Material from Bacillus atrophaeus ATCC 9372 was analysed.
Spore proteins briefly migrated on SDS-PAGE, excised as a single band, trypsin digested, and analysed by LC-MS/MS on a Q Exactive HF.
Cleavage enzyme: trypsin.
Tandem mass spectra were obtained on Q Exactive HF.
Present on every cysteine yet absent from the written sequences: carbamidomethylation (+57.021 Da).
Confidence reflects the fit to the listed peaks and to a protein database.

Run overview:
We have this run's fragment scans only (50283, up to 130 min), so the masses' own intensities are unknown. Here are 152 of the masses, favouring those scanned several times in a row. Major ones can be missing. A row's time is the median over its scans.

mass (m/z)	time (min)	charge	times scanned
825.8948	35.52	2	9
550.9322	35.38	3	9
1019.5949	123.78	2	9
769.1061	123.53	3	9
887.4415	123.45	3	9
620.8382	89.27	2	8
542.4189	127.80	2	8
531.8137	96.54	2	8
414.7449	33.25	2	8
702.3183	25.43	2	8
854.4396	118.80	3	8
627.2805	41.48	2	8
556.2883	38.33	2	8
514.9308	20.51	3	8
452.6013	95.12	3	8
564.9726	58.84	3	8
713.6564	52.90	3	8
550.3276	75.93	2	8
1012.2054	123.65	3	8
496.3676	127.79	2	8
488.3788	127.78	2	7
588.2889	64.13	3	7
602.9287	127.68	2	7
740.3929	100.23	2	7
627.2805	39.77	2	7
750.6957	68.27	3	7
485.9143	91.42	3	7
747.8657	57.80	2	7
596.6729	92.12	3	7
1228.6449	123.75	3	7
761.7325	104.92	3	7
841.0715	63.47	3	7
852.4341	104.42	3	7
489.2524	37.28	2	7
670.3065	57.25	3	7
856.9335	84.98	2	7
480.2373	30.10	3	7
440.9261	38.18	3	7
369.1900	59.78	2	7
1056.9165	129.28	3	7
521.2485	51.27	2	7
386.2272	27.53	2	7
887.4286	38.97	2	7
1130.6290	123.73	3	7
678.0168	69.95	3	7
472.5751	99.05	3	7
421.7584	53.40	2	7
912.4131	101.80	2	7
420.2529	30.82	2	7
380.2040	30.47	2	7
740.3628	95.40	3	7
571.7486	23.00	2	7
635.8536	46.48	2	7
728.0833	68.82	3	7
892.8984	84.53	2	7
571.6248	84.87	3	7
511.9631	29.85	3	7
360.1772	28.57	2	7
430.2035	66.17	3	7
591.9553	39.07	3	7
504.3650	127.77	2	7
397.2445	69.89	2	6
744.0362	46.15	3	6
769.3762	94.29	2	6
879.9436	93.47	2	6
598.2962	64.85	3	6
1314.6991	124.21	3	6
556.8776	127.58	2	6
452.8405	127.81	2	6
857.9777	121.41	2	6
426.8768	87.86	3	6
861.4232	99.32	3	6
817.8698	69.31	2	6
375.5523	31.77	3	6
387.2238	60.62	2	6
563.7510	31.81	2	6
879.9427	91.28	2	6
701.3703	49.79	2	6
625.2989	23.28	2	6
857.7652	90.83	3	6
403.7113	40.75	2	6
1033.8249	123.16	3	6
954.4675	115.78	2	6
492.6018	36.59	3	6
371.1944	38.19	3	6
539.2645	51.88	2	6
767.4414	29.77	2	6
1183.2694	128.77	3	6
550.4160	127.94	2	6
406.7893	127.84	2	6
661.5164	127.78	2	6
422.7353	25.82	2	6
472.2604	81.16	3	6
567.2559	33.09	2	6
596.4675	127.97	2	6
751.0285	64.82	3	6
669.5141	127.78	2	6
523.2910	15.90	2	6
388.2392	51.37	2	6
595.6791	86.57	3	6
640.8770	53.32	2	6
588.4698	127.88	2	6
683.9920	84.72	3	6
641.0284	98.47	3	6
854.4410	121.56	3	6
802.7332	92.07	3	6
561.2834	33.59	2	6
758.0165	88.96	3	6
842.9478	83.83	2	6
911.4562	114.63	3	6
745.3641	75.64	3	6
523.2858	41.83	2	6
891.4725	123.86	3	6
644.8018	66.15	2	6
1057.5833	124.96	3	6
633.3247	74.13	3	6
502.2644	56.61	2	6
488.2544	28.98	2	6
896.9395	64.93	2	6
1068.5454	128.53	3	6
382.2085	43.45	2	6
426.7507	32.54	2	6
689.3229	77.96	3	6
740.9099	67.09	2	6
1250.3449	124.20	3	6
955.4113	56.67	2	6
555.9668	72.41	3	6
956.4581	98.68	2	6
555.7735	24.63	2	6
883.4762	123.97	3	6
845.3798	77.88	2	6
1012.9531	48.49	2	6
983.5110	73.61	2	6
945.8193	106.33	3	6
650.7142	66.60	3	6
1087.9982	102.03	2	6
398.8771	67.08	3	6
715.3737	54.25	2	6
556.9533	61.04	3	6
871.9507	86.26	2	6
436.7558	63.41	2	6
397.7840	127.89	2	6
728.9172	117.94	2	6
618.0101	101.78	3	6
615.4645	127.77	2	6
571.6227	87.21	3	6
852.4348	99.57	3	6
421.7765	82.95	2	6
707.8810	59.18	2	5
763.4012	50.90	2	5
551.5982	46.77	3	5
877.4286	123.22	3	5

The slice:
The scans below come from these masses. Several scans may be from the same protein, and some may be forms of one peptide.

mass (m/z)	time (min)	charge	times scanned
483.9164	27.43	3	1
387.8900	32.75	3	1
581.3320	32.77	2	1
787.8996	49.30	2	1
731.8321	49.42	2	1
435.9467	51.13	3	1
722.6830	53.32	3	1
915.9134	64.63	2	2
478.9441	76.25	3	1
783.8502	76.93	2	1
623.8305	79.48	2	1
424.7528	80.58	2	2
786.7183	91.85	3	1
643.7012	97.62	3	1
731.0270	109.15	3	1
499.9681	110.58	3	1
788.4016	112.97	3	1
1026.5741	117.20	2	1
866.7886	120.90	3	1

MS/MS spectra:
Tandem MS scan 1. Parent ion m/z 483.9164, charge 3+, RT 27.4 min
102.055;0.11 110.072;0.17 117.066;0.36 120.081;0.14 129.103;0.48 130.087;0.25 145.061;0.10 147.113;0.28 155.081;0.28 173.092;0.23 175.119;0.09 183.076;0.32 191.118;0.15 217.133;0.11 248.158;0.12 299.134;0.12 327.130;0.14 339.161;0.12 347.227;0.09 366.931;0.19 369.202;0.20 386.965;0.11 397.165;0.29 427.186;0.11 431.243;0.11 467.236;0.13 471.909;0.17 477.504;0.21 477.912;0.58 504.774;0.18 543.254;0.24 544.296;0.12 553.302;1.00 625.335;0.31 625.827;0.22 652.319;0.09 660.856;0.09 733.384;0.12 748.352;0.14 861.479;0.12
Peak annotations: 102.055 -> a1, 117.066 -> int. GS-28, 120.081 -> imm. F, 129.103 -> y1-18, 130.087 -> y1-17, 145.061 -> int. GS, 147.113 -> y1, 173.092 -> a2, 183.076 -> b2-18, 248.158 -> y2, 327.130 -> b4-18, 347.227 -> y3, 431.243 -> y7(2+), 477.912 -> parent-18(3+), 504.774 -> y8(2+), 543.254 -> b10-18(2+), 544.296 -> y9-18(2+), 553.302 -> y9(2+), 625.335 -> y11(2+), 652.319 -> b12(2+), 660.856 -> y12(2+), 733.384 -> y6, 861.479 -> y7
Leading candidate: EAGSPFKDRDVTK
Est. probability: 99%
Other candidates: none in contention
Source protein: Formimidoylglutamase (BATR1942_17730, A0ABM5M2T2)

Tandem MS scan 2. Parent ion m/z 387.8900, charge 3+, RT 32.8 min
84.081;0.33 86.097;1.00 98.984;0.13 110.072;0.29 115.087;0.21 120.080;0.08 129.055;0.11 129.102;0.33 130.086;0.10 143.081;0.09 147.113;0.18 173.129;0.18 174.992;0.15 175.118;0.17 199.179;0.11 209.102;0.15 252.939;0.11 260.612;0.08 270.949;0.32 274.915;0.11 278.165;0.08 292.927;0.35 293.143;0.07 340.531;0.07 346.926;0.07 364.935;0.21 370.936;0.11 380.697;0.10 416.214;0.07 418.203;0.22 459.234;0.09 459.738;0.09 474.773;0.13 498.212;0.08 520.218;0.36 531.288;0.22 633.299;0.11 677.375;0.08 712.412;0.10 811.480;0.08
Peak annotations: 84.081 -> imm. K-17, 86.097 -> imm. L/I, 110.072 -> imm. H, 115.087 -> a2, 129.102 -> y1-18, 130.086 -> y1-17, 143.081 -> b2, 147.113 -> y1, 340.531 -> y9(3+), 416.214 -> b8(2+), 474.773 -> y8(2+), 712.412 -> y6, 811.480 -> y7
Leading candidate: AAAHVMLHALK
Est. probability: 99%
Other candidates: none in contention
Source protein: Formimidoylglutamase (BATR1942_17730, A0ABM5M2T2)
Probable co-eluting peptide: TRM[Oxidation]DLLNER/3 at m/z 388.53, with 175.118 -> y1, 418.203 -> y3, 520.218 -> b4, 531.288 -> y4, 633.299 -> b5

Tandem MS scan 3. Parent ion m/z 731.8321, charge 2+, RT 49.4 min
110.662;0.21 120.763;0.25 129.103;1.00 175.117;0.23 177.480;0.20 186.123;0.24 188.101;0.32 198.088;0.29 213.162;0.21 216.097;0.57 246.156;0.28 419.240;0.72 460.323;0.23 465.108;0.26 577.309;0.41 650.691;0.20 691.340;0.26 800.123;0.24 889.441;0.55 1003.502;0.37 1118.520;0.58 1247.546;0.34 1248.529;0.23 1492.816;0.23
Peak annotations: 175.117 -> y1, 188.101 -> a2, 198.088 -> b2-18, 216.097 -> b2, 419.240 -> y3, 577.309 -> y5, 691.340 -> y6, 889.441 -> y8, 1003.502 -> y10, 1118.520 -> y11, 1247.546 -> y12
Leading candidate: NTEDGGPTNGTPFR
Est. probability: 99%
Other candidates: none in contention
Source protein: Formimidoylglutamase (BATR1942_17730, A0ABM5M2T2)

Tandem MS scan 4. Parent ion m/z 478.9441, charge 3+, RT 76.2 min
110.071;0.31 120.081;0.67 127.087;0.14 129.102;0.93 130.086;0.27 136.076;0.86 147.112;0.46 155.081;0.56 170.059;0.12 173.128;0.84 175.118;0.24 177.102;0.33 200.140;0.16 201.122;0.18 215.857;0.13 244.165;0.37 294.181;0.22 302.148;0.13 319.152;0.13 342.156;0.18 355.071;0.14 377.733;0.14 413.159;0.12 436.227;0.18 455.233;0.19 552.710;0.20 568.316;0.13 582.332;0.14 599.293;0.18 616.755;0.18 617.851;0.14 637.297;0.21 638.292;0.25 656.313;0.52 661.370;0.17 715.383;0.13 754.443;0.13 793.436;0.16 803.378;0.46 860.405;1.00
Peak annotations: 120.081 -> imm. F, 129.102 -> y1-18, 130.086 -> y1-17, 147.112 -> y1, 173.128 -> a2, 201.122 -> b2, 244.165 -> a3, 294.181 -> y2, 582.332 -> y9(2+), 617.851 -> y10(2+), 661.370 -> y11(2+), 793.436 -> y6
Leading candidate: LSAKEILEKEFK
Est. probability: 99%
Other candidates: none in contention
Source protein: Cell cycle protein GpsB (gpsB, A0ABM5LXR7)

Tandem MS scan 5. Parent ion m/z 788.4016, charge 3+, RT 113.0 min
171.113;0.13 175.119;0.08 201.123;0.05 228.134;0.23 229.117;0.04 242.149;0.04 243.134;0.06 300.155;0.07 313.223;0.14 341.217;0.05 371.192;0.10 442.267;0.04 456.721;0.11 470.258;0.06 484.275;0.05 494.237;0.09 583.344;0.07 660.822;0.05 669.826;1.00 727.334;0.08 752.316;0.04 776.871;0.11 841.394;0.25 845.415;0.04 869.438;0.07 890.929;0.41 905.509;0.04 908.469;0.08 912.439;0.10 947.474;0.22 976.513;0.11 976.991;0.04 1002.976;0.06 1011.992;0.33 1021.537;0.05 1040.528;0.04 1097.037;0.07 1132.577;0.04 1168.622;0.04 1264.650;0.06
Peak annotations: 171.113 -> b2, 175.119 -> y1, 201.123 -> int. VE-28, 228.134 -> b3, 229.117 -> int. VE, 242.149 -> int. AGI, 243.134 -> int. IE, 300.155 -> int. GIE, 313.223 -> a4, 341.217 -> b4, 371.192 -> int. AGIE, 442.267 -> a5, 456.721 -> y7(2+), 470.258 -> b5, 494.237 -> y4, 583.344 -> b6, 660.822 -> y11-18(2+), 669.826 -> y11(2+), 727.334 -> y12(2+), 776.871 -> y13(2+), 841.394 -> y14(2+), 890.929 -> y15(2+), 912.439 -> y7, 947.474 -> y16(2+), 1002.976 -> y17-18(2+), 1011.992 -> y17(2+), 1097.037 -> y19(2+), 1132.577 -> y20(2+)
Leading candidate: VAGIEIVEVDPTLDFRDMTSR
Est. probability: 99%
Other candidates: none in contention
Source protein: Formimidoylglutamase (BATR1942_17730, A0ABM5M2T2)

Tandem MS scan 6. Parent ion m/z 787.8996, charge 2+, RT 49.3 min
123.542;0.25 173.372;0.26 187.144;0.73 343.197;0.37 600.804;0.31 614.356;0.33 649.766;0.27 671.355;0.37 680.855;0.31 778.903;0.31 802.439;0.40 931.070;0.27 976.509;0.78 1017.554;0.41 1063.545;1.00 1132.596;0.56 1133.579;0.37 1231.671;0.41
Peak annotations: 600.804 -> y12(2+), 614.356 -> y6, 778.903 -> parent-18(2+), 976.509 -> y10, 1063.545 -> y11
Leading candidate: SSISHSGASFAPGTIR
Est. probability: 90%
Other candidates: none in contention
Source protein: Formimidoylglutamase (BATR1942_17730, A0ABM5M2T2)
Probable co-eluting peptide: TIQVDSKQETVIGR/2 at m/z 787.43, with 343.197 -> b3, 802.439 -> y7, 1132.596 -> y10, 1231.671 -> y11

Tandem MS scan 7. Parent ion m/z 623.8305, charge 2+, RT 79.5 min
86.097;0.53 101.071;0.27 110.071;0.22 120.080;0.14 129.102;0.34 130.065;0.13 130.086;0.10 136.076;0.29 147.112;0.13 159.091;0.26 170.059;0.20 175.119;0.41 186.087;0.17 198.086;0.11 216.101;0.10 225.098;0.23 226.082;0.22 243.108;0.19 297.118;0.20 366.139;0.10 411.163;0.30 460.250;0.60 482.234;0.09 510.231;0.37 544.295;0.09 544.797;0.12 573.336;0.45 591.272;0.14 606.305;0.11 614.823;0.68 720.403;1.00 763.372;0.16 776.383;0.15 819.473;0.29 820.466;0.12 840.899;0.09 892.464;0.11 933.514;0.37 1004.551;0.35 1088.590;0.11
Peak annotations: 86.097 -> imm. L/I, 101.071 -> a1, 120.080 -> imm. F, 175.119 -> y1, 186.087 -> int. NA, 225.098 -> b2-18, 226.082 -> b2-17, 243.108 -> b2, 297.118 -> b3-17, 411.163 -> b4-17, 460.250 -> y4, 510.231 -> b5-17, 573.336 -> y5, 614.823 -> parent-18(2+), 720.403 -> y6, 819.473 -> y7, 933.514 -> y8, 1004.551 -> y9
Leading candidate: QNANVFIGIDR
Est. probability: 99%
Other candidates: none in contention
Source protein: 1-deoxy-D-xylulose-5-phosphate synthase (dxs, A0ABM5LYT8)

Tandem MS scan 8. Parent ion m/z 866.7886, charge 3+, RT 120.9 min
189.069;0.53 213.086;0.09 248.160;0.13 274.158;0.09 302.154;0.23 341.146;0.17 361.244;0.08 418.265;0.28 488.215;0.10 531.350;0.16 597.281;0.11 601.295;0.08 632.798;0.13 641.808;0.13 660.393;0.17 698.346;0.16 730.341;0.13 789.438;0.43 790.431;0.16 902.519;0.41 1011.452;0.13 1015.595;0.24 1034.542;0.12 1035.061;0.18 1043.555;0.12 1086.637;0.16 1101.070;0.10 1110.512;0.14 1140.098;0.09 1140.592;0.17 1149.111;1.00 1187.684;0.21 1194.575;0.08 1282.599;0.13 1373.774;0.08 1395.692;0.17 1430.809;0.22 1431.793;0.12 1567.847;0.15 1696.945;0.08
Peak annotations: 189.069 -> b2, 213.086 -> int. PD, 248.160 -> y2, 274.158 -> a3, 302.154 -> b3, 341.146 -> int. PDQ, 361.244 -> y3, 418.265 -> y4, 488.215 -> int. PDQF, 531.350 -> y5, 601.295 -> int. PDQFI, 660.393 -> y6, 730.341 -> int. PDQFIE, 789.438 -> y7, 902.519 -> y8, 1015.595 -> y9, 1034.542 -> y19-17(2+), 1086.637 -> y10, 1140.098 -> y21-18(2+), 1140.592 -> y21-17(2+), 1149.111 -> y21(2+), 1187.684 -> y11, 1373.774 -> y13, 1430.809 -> y14, 1567.847 -> y15
Leading candidate: MGIPDQFIEHGSVTALLEEIGLTK
Est. probability: 99%
Other candidates: none in contention
Source protein: 1-deoxy-D-xylulose-5-phosphate synthase (dxs, A0ABM5LYT8)

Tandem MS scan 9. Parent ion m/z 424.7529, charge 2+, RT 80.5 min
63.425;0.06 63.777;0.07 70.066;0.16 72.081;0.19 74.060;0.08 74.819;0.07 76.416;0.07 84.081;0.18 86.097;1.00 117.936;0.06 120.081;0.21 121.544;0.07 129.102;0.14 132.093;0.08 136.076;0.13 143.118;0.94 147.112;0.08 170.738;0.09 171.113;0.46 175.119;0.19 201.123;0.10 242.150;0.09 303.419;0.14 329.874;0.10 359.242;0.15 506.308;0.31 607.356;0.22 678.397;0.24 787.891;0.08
Peak annotations: 74.060 -> imm. T, 86.097 -> imm. L/I, 120.081 -> imm. F, 143.118 -> a2, 171.113 -> b2, 175.119 -> y1, 242.150 -> b3, 359.242 -> y3, 506.308 -> y4, 607.356 -> y5, 678.397 -> y6
Leading candidate: GLATFLAR
Est. probability: 99%
Other candidates: none in contention
Source protein: Membrane bound hydrolase (BATR1942_11005, A0ABM5LZ18)

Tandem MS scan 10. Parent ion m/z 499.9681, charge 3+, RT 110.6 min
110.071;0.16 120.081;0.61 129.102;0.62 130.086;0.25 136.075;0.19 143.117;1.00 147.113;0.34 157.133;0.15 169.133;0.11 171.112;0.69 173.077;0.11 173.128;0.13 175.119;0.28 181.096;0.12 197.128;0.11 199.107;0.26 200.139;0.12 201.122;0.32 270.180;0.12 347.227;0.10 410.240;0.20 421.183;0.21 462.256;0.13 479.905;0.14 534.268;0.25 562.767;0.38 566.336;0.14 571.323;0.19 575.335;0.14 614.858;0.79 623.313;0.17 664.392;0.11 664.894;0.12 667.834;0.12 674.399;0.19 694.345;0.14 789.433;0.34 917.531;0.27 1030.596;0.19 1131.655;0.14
Peak annotations: 129.102 -> y1-18, 130.086 -> y1-17, 143.117 -> a2, 147.113 -> y1, 169.133 -> int. VP-28, 171.112 -> b2, 173.128 -> int. TV-28, 181.096 -> int. PT-18, 197.128 -> int. VP, 199.107 -> int. PT, 201.122 -> int. TV, 270.180 -> b3, 347.227 -> y3, 410.240 -> y11(3+), 462.256 -> y4, 566.336 -> y10(2+), 575.335 -> y5, 614.858 -> y11(2+), 664.392 -> y12(2+), 664.894 -> y12(2+)+i, 674.399 -> y6, 789.433 -> y7, 917.531 -> y8, 1030.596 -> y9, 1131.655 -> y10
Leading candidate: GLVPTIKDVLDTVK
Est. probability: 99%
Other candidates: none in contention
Source protein: Formimidoylglutamase (BATR1942_17730, A0ABM5M2T2)

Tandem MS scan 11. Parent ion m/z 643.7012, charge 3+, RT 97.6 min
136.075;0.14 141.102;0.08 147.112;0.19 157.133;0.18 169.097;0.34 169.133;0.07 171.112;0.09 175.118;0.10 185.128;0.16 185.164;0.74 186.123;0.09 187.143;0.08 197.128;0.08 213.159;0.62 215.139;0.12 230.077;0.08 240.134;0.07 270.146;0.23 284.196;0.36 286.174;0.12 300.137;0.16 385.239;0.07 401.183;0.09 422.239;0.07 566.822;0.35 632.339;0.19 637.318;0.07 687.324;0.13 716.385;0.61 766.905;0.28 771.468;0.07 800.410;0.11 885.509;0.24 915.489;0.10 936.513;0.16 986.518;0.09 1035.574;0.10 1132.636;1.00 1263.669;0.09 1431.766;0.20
Peak annotations: 141.102 -> int. PA-28, 147.112 -> y1, 157.133 -> int. AI-28, 169.097 -> int. PA, 169.133 -> int. PV-28, 171.112 -> int. VA, 185.128 -> int. AI, 185.164 -> a2, 187.143 -> int. IT-28, 197.128 -> int. PV, 213.159 -> b2, 215.139 -> int. IT, 270.146 -> int. TPA, 284.196 -> b3, 286.174 -> int. AIT, 300.137 -> int. PAM, 401.183 -> int. TPAM, 422.239 -> y4, 566.822 -> y11(2+), 632.339 -> y12(2+), 716.385 -> y14(2+), 766.905 -> y15(2+), 936.513 -> y9, 1035.574 -> y10, 1132.636 -> y11, 1263.669 -> y12, 1431.766 -> y14
Leading candidate: IVAITPAMPVGSKLEGFAK
Est. probability: 99%
Other candidates: none in contention
Source protein: 1-deoxy-D-xylulose-5-phosphate synthase (dxs, A0ABM5LYT8)

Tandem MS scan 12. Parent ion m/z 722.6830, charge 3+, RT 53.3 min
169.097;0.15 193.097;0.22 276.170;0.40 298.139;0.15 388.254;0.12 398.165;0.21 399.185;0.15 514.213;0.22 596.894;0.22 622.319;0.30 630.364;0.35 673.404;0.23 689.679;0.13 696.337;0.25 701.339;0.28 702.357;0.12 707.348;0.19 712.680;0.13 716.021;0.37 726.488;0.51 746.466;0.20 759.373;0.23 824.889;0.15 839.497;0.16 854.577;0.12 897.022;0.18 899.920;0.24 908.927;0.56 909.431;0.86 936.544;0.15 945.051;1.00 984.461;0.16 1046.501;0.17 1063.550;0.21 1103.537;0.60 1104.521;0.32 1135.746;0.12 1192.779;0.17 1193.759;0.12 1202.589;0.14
Peak annotations: 193.097 -> a2, 298.139 -> int. PAE, 399.185 -> int. PAET, 514.213 -> int. PAETD, 622.319 -> y6, 759.373 -> y7, 824.889 -> y15(2+), 899.920 -> y17-18(2+), 908.927 -> y17(2+), 909.431 -> y17(2+)+i, 1046.501 -> y9, 1103.537 -> y10, 1202.589 -> y11
Leading candidate: GYKPAETDTVGTWHGTGPYK at M+1
Est. probability: 90%
Other candidates: none in contention
Source protein: 1-deoxy-D-xylulose-5-phosphate synthase (dxs, A0ABM5LYT8)

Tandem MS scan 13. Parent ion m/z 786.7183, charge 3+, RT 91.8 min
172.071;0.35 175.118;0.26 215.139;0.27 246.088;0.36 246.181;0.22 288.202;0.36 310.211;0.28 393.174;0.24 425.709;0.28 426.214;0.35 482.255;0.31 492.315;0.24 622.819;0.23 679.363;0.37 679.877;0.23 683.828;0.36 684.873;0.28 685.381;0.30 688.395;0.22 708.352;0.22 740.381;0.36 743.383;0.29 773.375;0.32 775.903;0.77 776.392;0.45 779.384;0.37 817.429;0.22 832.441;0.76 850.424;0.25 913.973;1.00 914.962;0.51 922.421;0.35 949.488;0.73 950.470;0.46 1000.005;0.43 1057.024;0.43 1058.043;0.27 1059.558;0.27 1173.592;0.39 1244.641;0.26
Peak annotations: 175.118 -> y1, 246.088 -> b2, 288.202 -> y2, 683.828 -> y12(2+), 740.381 -> y13(2+), 775.903 -> y14(2+), 832.441 -> y15(2+), 913.973 -> y16(2+), 949.488 -> y17(2+), 1000.005 -> y18(2+), 1057.024 -> y19(2+)
Leading candidate: MNNTAYIALGSNIGDRESYLR
Est. probability: 99%
Other candidates: none in contention
Source protein: 2-amino-4-hydroxy-6-hydroxymethyldihydropteridine diphosphokinase (BATR1942_19005, A0ABM5M3D4)

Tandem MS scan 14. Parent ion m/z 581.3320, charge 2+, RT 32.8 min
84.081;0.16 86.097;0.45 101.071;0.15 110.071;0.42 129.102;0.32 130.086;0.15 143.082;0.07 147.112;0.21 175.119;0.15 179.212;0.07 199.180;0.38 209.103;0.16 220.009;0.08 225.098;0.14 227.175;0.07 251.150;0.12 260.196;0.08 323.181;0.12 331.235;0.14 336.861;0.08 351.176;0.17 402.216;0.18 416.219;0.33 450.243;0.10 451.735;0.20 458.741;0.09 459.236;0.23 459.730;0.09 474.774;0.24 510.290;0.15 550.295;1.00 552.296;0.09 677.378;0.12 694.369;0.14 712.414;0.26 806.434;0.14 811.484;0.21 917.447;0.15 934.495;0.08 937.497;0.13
Same neutral mass as scan 2, in a different charge state and at about the same time. Shared peaks include that scan's b2, b8(2+), y1, y6, y7 and y8(2+).
Peak annotations: 84.081 -> imm. K-17, 86.097 -> imm. L/I, 110.071 -> imm. H, 129.102 -> y1-18, 130.086 -> y1-17, 143.082 -> b2, 147.112 -> y1, 209.103 -> int. AH, 251.150 -> int. LH, 260.196 -> y2, 323.181 -> a4, 331.235 -> y3, 351.176 -> b4, 416.219 -> b8(2+), 450.243 -> b5, 451.735 -> b9(2+), 474.774 -> y8(2+), 510.290 -> y9(2+), 694.369 -> b7, 712.414 -> y6, 811.484 -> y7
Leading candidate: AAAHVMLHALK
Est. probability: 99%
Other candidates: none in contention
Source protein: Formimidoylglutamase (BATR1942_17730, A0ABM5M2T2)

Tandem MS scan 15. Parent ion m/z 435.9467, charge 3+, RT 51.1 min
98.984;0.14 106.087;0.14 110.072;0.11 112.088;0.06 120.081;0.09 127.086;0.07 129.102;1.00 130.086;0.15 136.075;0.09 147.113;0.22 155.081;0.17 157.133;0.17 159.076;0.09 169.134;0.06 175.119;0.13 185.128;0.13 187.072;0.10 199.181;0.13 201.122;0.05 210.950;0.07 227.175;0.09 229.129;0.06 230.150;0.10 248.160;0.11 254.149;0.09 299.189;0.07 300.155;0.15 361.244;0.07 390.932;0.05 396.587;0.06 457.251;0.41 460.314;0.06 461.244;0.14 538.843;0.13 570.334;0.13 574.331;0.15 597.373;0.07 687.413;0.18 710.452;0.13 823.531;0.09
Peak annotations: 110.072 -> imm. H, 129.102 -> y1-18, 130.086 -> y1-17, 147.113 -> y1, 230.150 -> b2, 248.160 -> y2, 254.149 -> int. GPV, 299.189 -> y5(2+), 361.244 -> y3, 460.314 -> y4, 538.843 -> y10(2+), 597.373 -> y5, 710.452 -> y6, 823.531 -> y7
Leading candidate: TKGPVLLHVITK
Est. probability: 99%
Other candidates: none in contention
Source protein: 1-deoxy-D-xylulose-5-phosphate synthase (dxs, A0ABM5LYT8)

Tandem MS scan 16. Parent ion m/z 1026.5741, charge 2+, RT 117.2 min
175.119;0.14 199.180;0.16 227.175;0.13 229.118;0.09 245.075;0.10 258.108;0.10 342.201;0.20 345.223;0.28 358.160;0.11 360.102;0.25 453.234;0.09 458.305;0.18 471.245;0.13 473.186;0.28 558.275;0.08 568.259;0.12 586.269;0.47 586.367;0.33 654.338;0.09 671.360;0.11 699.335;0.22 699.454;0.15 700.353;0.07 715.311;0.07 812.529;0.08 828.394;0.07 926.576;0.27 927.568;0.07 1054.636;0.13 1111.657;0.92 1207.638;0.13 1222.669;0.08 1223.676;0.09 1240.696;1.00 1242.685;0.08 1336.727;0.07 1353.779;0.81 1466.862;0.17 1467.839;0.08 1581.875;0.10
Peak annotations: 175.119 -> y1, 199.180 -> a2, 227.175 -> b2, 229.118 -> int. LD, 245.075 -> int. DE, 342.201 -> b3, 345.223 -> y3, 358.160 -> int. LDE, 360.102 -> int. DED, 453.234 -> b4-18, 458.305 -> y4, 471.245 -> b4, 473.186 -> int. LDED, 558.275 -> a5, 568.259 -> b5-18, 586.269 -> b5, 586.367 -> y5, 699.454 -> y6, 812.529 -> y7, 926.576 -> y8, 1054.636 -> y9, 1111.657 -> y10, 1223.676 -> y11-17, 1240.696 -> y11, 1353.779 -> y12, 1466.862 -> y13, 1581.875 -> y14
Leading candidate: LLDEDIIEGQNLIQLGIR
Est. probability: 99%
Other candidates: none in contention
Source protein: Formimidoylglutamase (BATR1942_17730, A0ABM5M2T2)

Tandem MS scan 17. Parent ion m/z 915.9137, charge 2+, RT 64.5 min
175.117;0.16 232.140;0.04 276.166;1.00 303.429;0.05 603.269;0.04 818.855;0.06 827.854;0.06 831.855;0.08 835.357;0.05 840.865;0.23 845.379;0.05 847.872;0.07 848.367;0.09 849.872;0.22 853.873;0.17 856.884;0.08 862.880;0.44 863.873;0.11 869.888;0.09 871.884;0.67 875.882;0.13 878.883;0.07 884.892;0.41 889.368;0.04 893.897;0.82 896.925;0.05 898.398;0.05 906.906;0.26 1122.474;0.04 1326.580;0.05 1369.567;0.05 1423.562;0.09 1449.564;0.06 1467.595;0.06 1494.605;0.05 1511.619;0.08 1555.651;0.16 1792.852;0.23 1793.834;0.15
Peak annotations: none
Leading candidate: no confident match

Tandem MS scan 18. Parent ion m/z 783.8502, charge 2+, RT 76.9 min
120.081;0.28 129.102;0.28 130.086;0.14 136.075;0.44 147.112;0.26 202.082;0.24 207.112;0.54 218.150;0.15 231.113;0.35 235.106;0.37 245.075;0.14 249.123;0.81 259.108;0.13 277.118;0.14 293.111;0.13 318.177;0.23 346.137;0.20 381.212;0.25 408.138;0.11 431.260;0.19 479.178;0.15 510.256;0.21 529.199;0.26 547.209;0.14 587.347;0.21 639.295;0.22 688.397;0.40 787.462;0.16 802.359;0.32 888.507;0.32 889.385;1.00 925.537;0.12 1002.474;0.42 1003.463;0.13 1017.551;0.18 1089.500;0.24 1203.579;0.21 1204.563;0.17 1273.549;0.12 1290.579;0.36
Peak annotations: 120.081 -> imm. F, 129.102 -> y1-18, 130.086 -> y1-17, 136.075 -> imm. Y, 147.112 -> y1, 202.082 -> int. SN, 207.112 -> int. FS-28, 218.150 -> y2, 235.106 -> int. FS, 249.123 -> a2, 259.108 -> b2-18, 277.118 -> b2, 293.111 -> int. YE, 346.137 -> b3-18, 381.212 -> y3, 510.256 -> y4, 547.209 -> b5-18, 639.295 -> y5, 802.359 -> y6, 889.385 -> y7, 1002.474 -> y8, 1089.500 -> y9, 1273.549 -> y11-17, 1290.579 -> y11
Leading candidate: EFSNSLSYEEYAK
Est. probability: 99%
Other candidates: none in contention
Source protein: Formimidoylglutamase (BATR1942_17730, A0ABM5M2T2)

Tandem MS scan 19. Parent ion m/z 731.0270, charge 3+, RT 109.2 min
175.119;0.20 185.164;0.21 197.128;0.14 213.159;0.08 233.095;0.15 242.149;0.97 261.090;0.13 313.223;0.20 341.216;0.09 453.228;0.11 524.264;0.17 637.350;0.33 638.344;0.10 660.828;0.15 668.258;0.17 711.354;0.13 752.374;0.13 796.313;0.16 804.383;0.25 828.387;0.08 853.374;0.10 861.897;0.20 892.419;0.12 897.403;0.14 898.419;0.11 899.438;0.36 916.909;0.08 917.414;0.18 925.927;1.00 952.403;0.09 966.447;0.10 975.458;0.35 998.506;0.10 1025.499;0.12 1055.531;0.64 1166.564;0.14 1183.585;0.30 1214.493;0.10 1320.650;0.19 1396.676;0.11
Peak annotations: 175.119 -> y1, 185.164 -> int. LV-28, 213.159 -> int. LV, 242.149 -> b3, 313.223 -> a4, 341.216 -> b4, 453.228 -> y3, 524.264 -> y4, 637.350 -> y5, 660.828 -> y11(2+), 711.354 -> y12(2+), 752.374 -> y6, 804.383 -> y14(2+), 861.897 -> y15(2+), 899.438 -> y7, 917.414 -> y17-17(2+), 925.927 -> y17(2+), 966.447 -> y18-18(2+), 975.458 -> y18(2+), 998.506 -> y8, 1055.531 -> y9, 1166.564 -> y10-17, 1183.585 -> y10, 1320.650 -> y11
Leading candidate: AGLVGADGETHQGVFDIAFMR
Est. probability: 99%
Other candidates: none in contention
Source protein: 1-deoxy-D-xylulose-5-phosphate synthase (dxs, A0ABM5LYT8)

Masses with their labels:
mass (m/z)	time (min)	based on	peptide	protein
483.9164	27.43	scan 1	EAGSPFKDRDVTK	Formimidoylglutamase (A0ABM5M2T2)
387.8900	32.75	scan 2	AAAHVMLHALK	Formimidoylglutamase (A0ABM5M2T2)
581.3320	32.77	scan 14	AAAHVMLHALK	Formimidoylglutamase (A0ABM5M2T2)
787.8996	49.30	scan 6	SSISHSGASFAPGTIR	Formimidoylglutamase (A0ABM5M2T2)
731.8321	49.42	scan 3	NTEDGGPTNGTPFR	Formimidoylglutamase (A0ABM5M2T2)
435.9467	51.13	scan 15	TKGPVLLHVITK	dxs
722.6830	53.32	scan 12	GYKPAETDTVGTWHGTGPYK at M+1	dxs
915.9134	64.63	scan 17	unassigned	-
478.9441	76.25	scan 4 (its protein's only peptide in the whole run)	LSAKEILEKEFK	gpsB (rests on one peptide)
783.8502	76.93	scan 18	EFSNSLSYEEYAK	Formimidoylglutamase (A0ABM5M2T2)
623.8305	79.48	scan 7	QNANVFIGIDR	dxs
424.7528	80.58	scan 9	GLATFLAR	Membrane bound hydrolase (A0ABM5LZ18)
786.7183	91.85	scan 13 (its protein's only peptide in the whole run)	MNNTAYIALGSNIGDRESYLR	2-amino-4-hydroxy-6-hydroxymethyldihydropteridine diphosphokinase (A0ABM5M3D4) (rests on one peptide)
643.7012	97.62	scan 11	IVAITPAMPVGSKLEGFAK	dxs
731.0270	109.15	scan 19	AGLVGADGETHQGVFDIAFMR	dxs
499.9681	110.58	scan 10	GLVPTIKDVLDTVK	Formimidoylglutamase (A0ABM5M2T2)
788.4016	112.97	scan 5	VAGIEIVEVDPTLDFRDMTSR	Formimidoylglutamase (A0ABM5M2T2)
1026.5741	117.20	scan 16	LLDEDIIEGQNLIQLGIR	Formimidoylglutamase (A0ABM5M2T2)
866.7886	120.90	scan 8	MGIPDQFIEHGSVTALLEEIGLTK	dxs

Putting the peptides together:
- Scans 1, 2, 3, 5, 6, 10, 14, 16 and 18: 8 peptides of Formimidoylglutamase (BATR1942_17730, A0ABM5M2T2). These scans cover residues 9-21, 47-62, 157-170, 172-202, 218-231 and 280-311 of its 324 residues.
- Scans 7, 8, 11, 12, 15 and 19: 6 peptides of 1-deoxy-D-xylulose-5-phosphate synthase (dxs, A0ABM5LYT8). These scans cover residues 268-279, 283-302, 336-354, 407-438 and 589-612 of its 633 residues.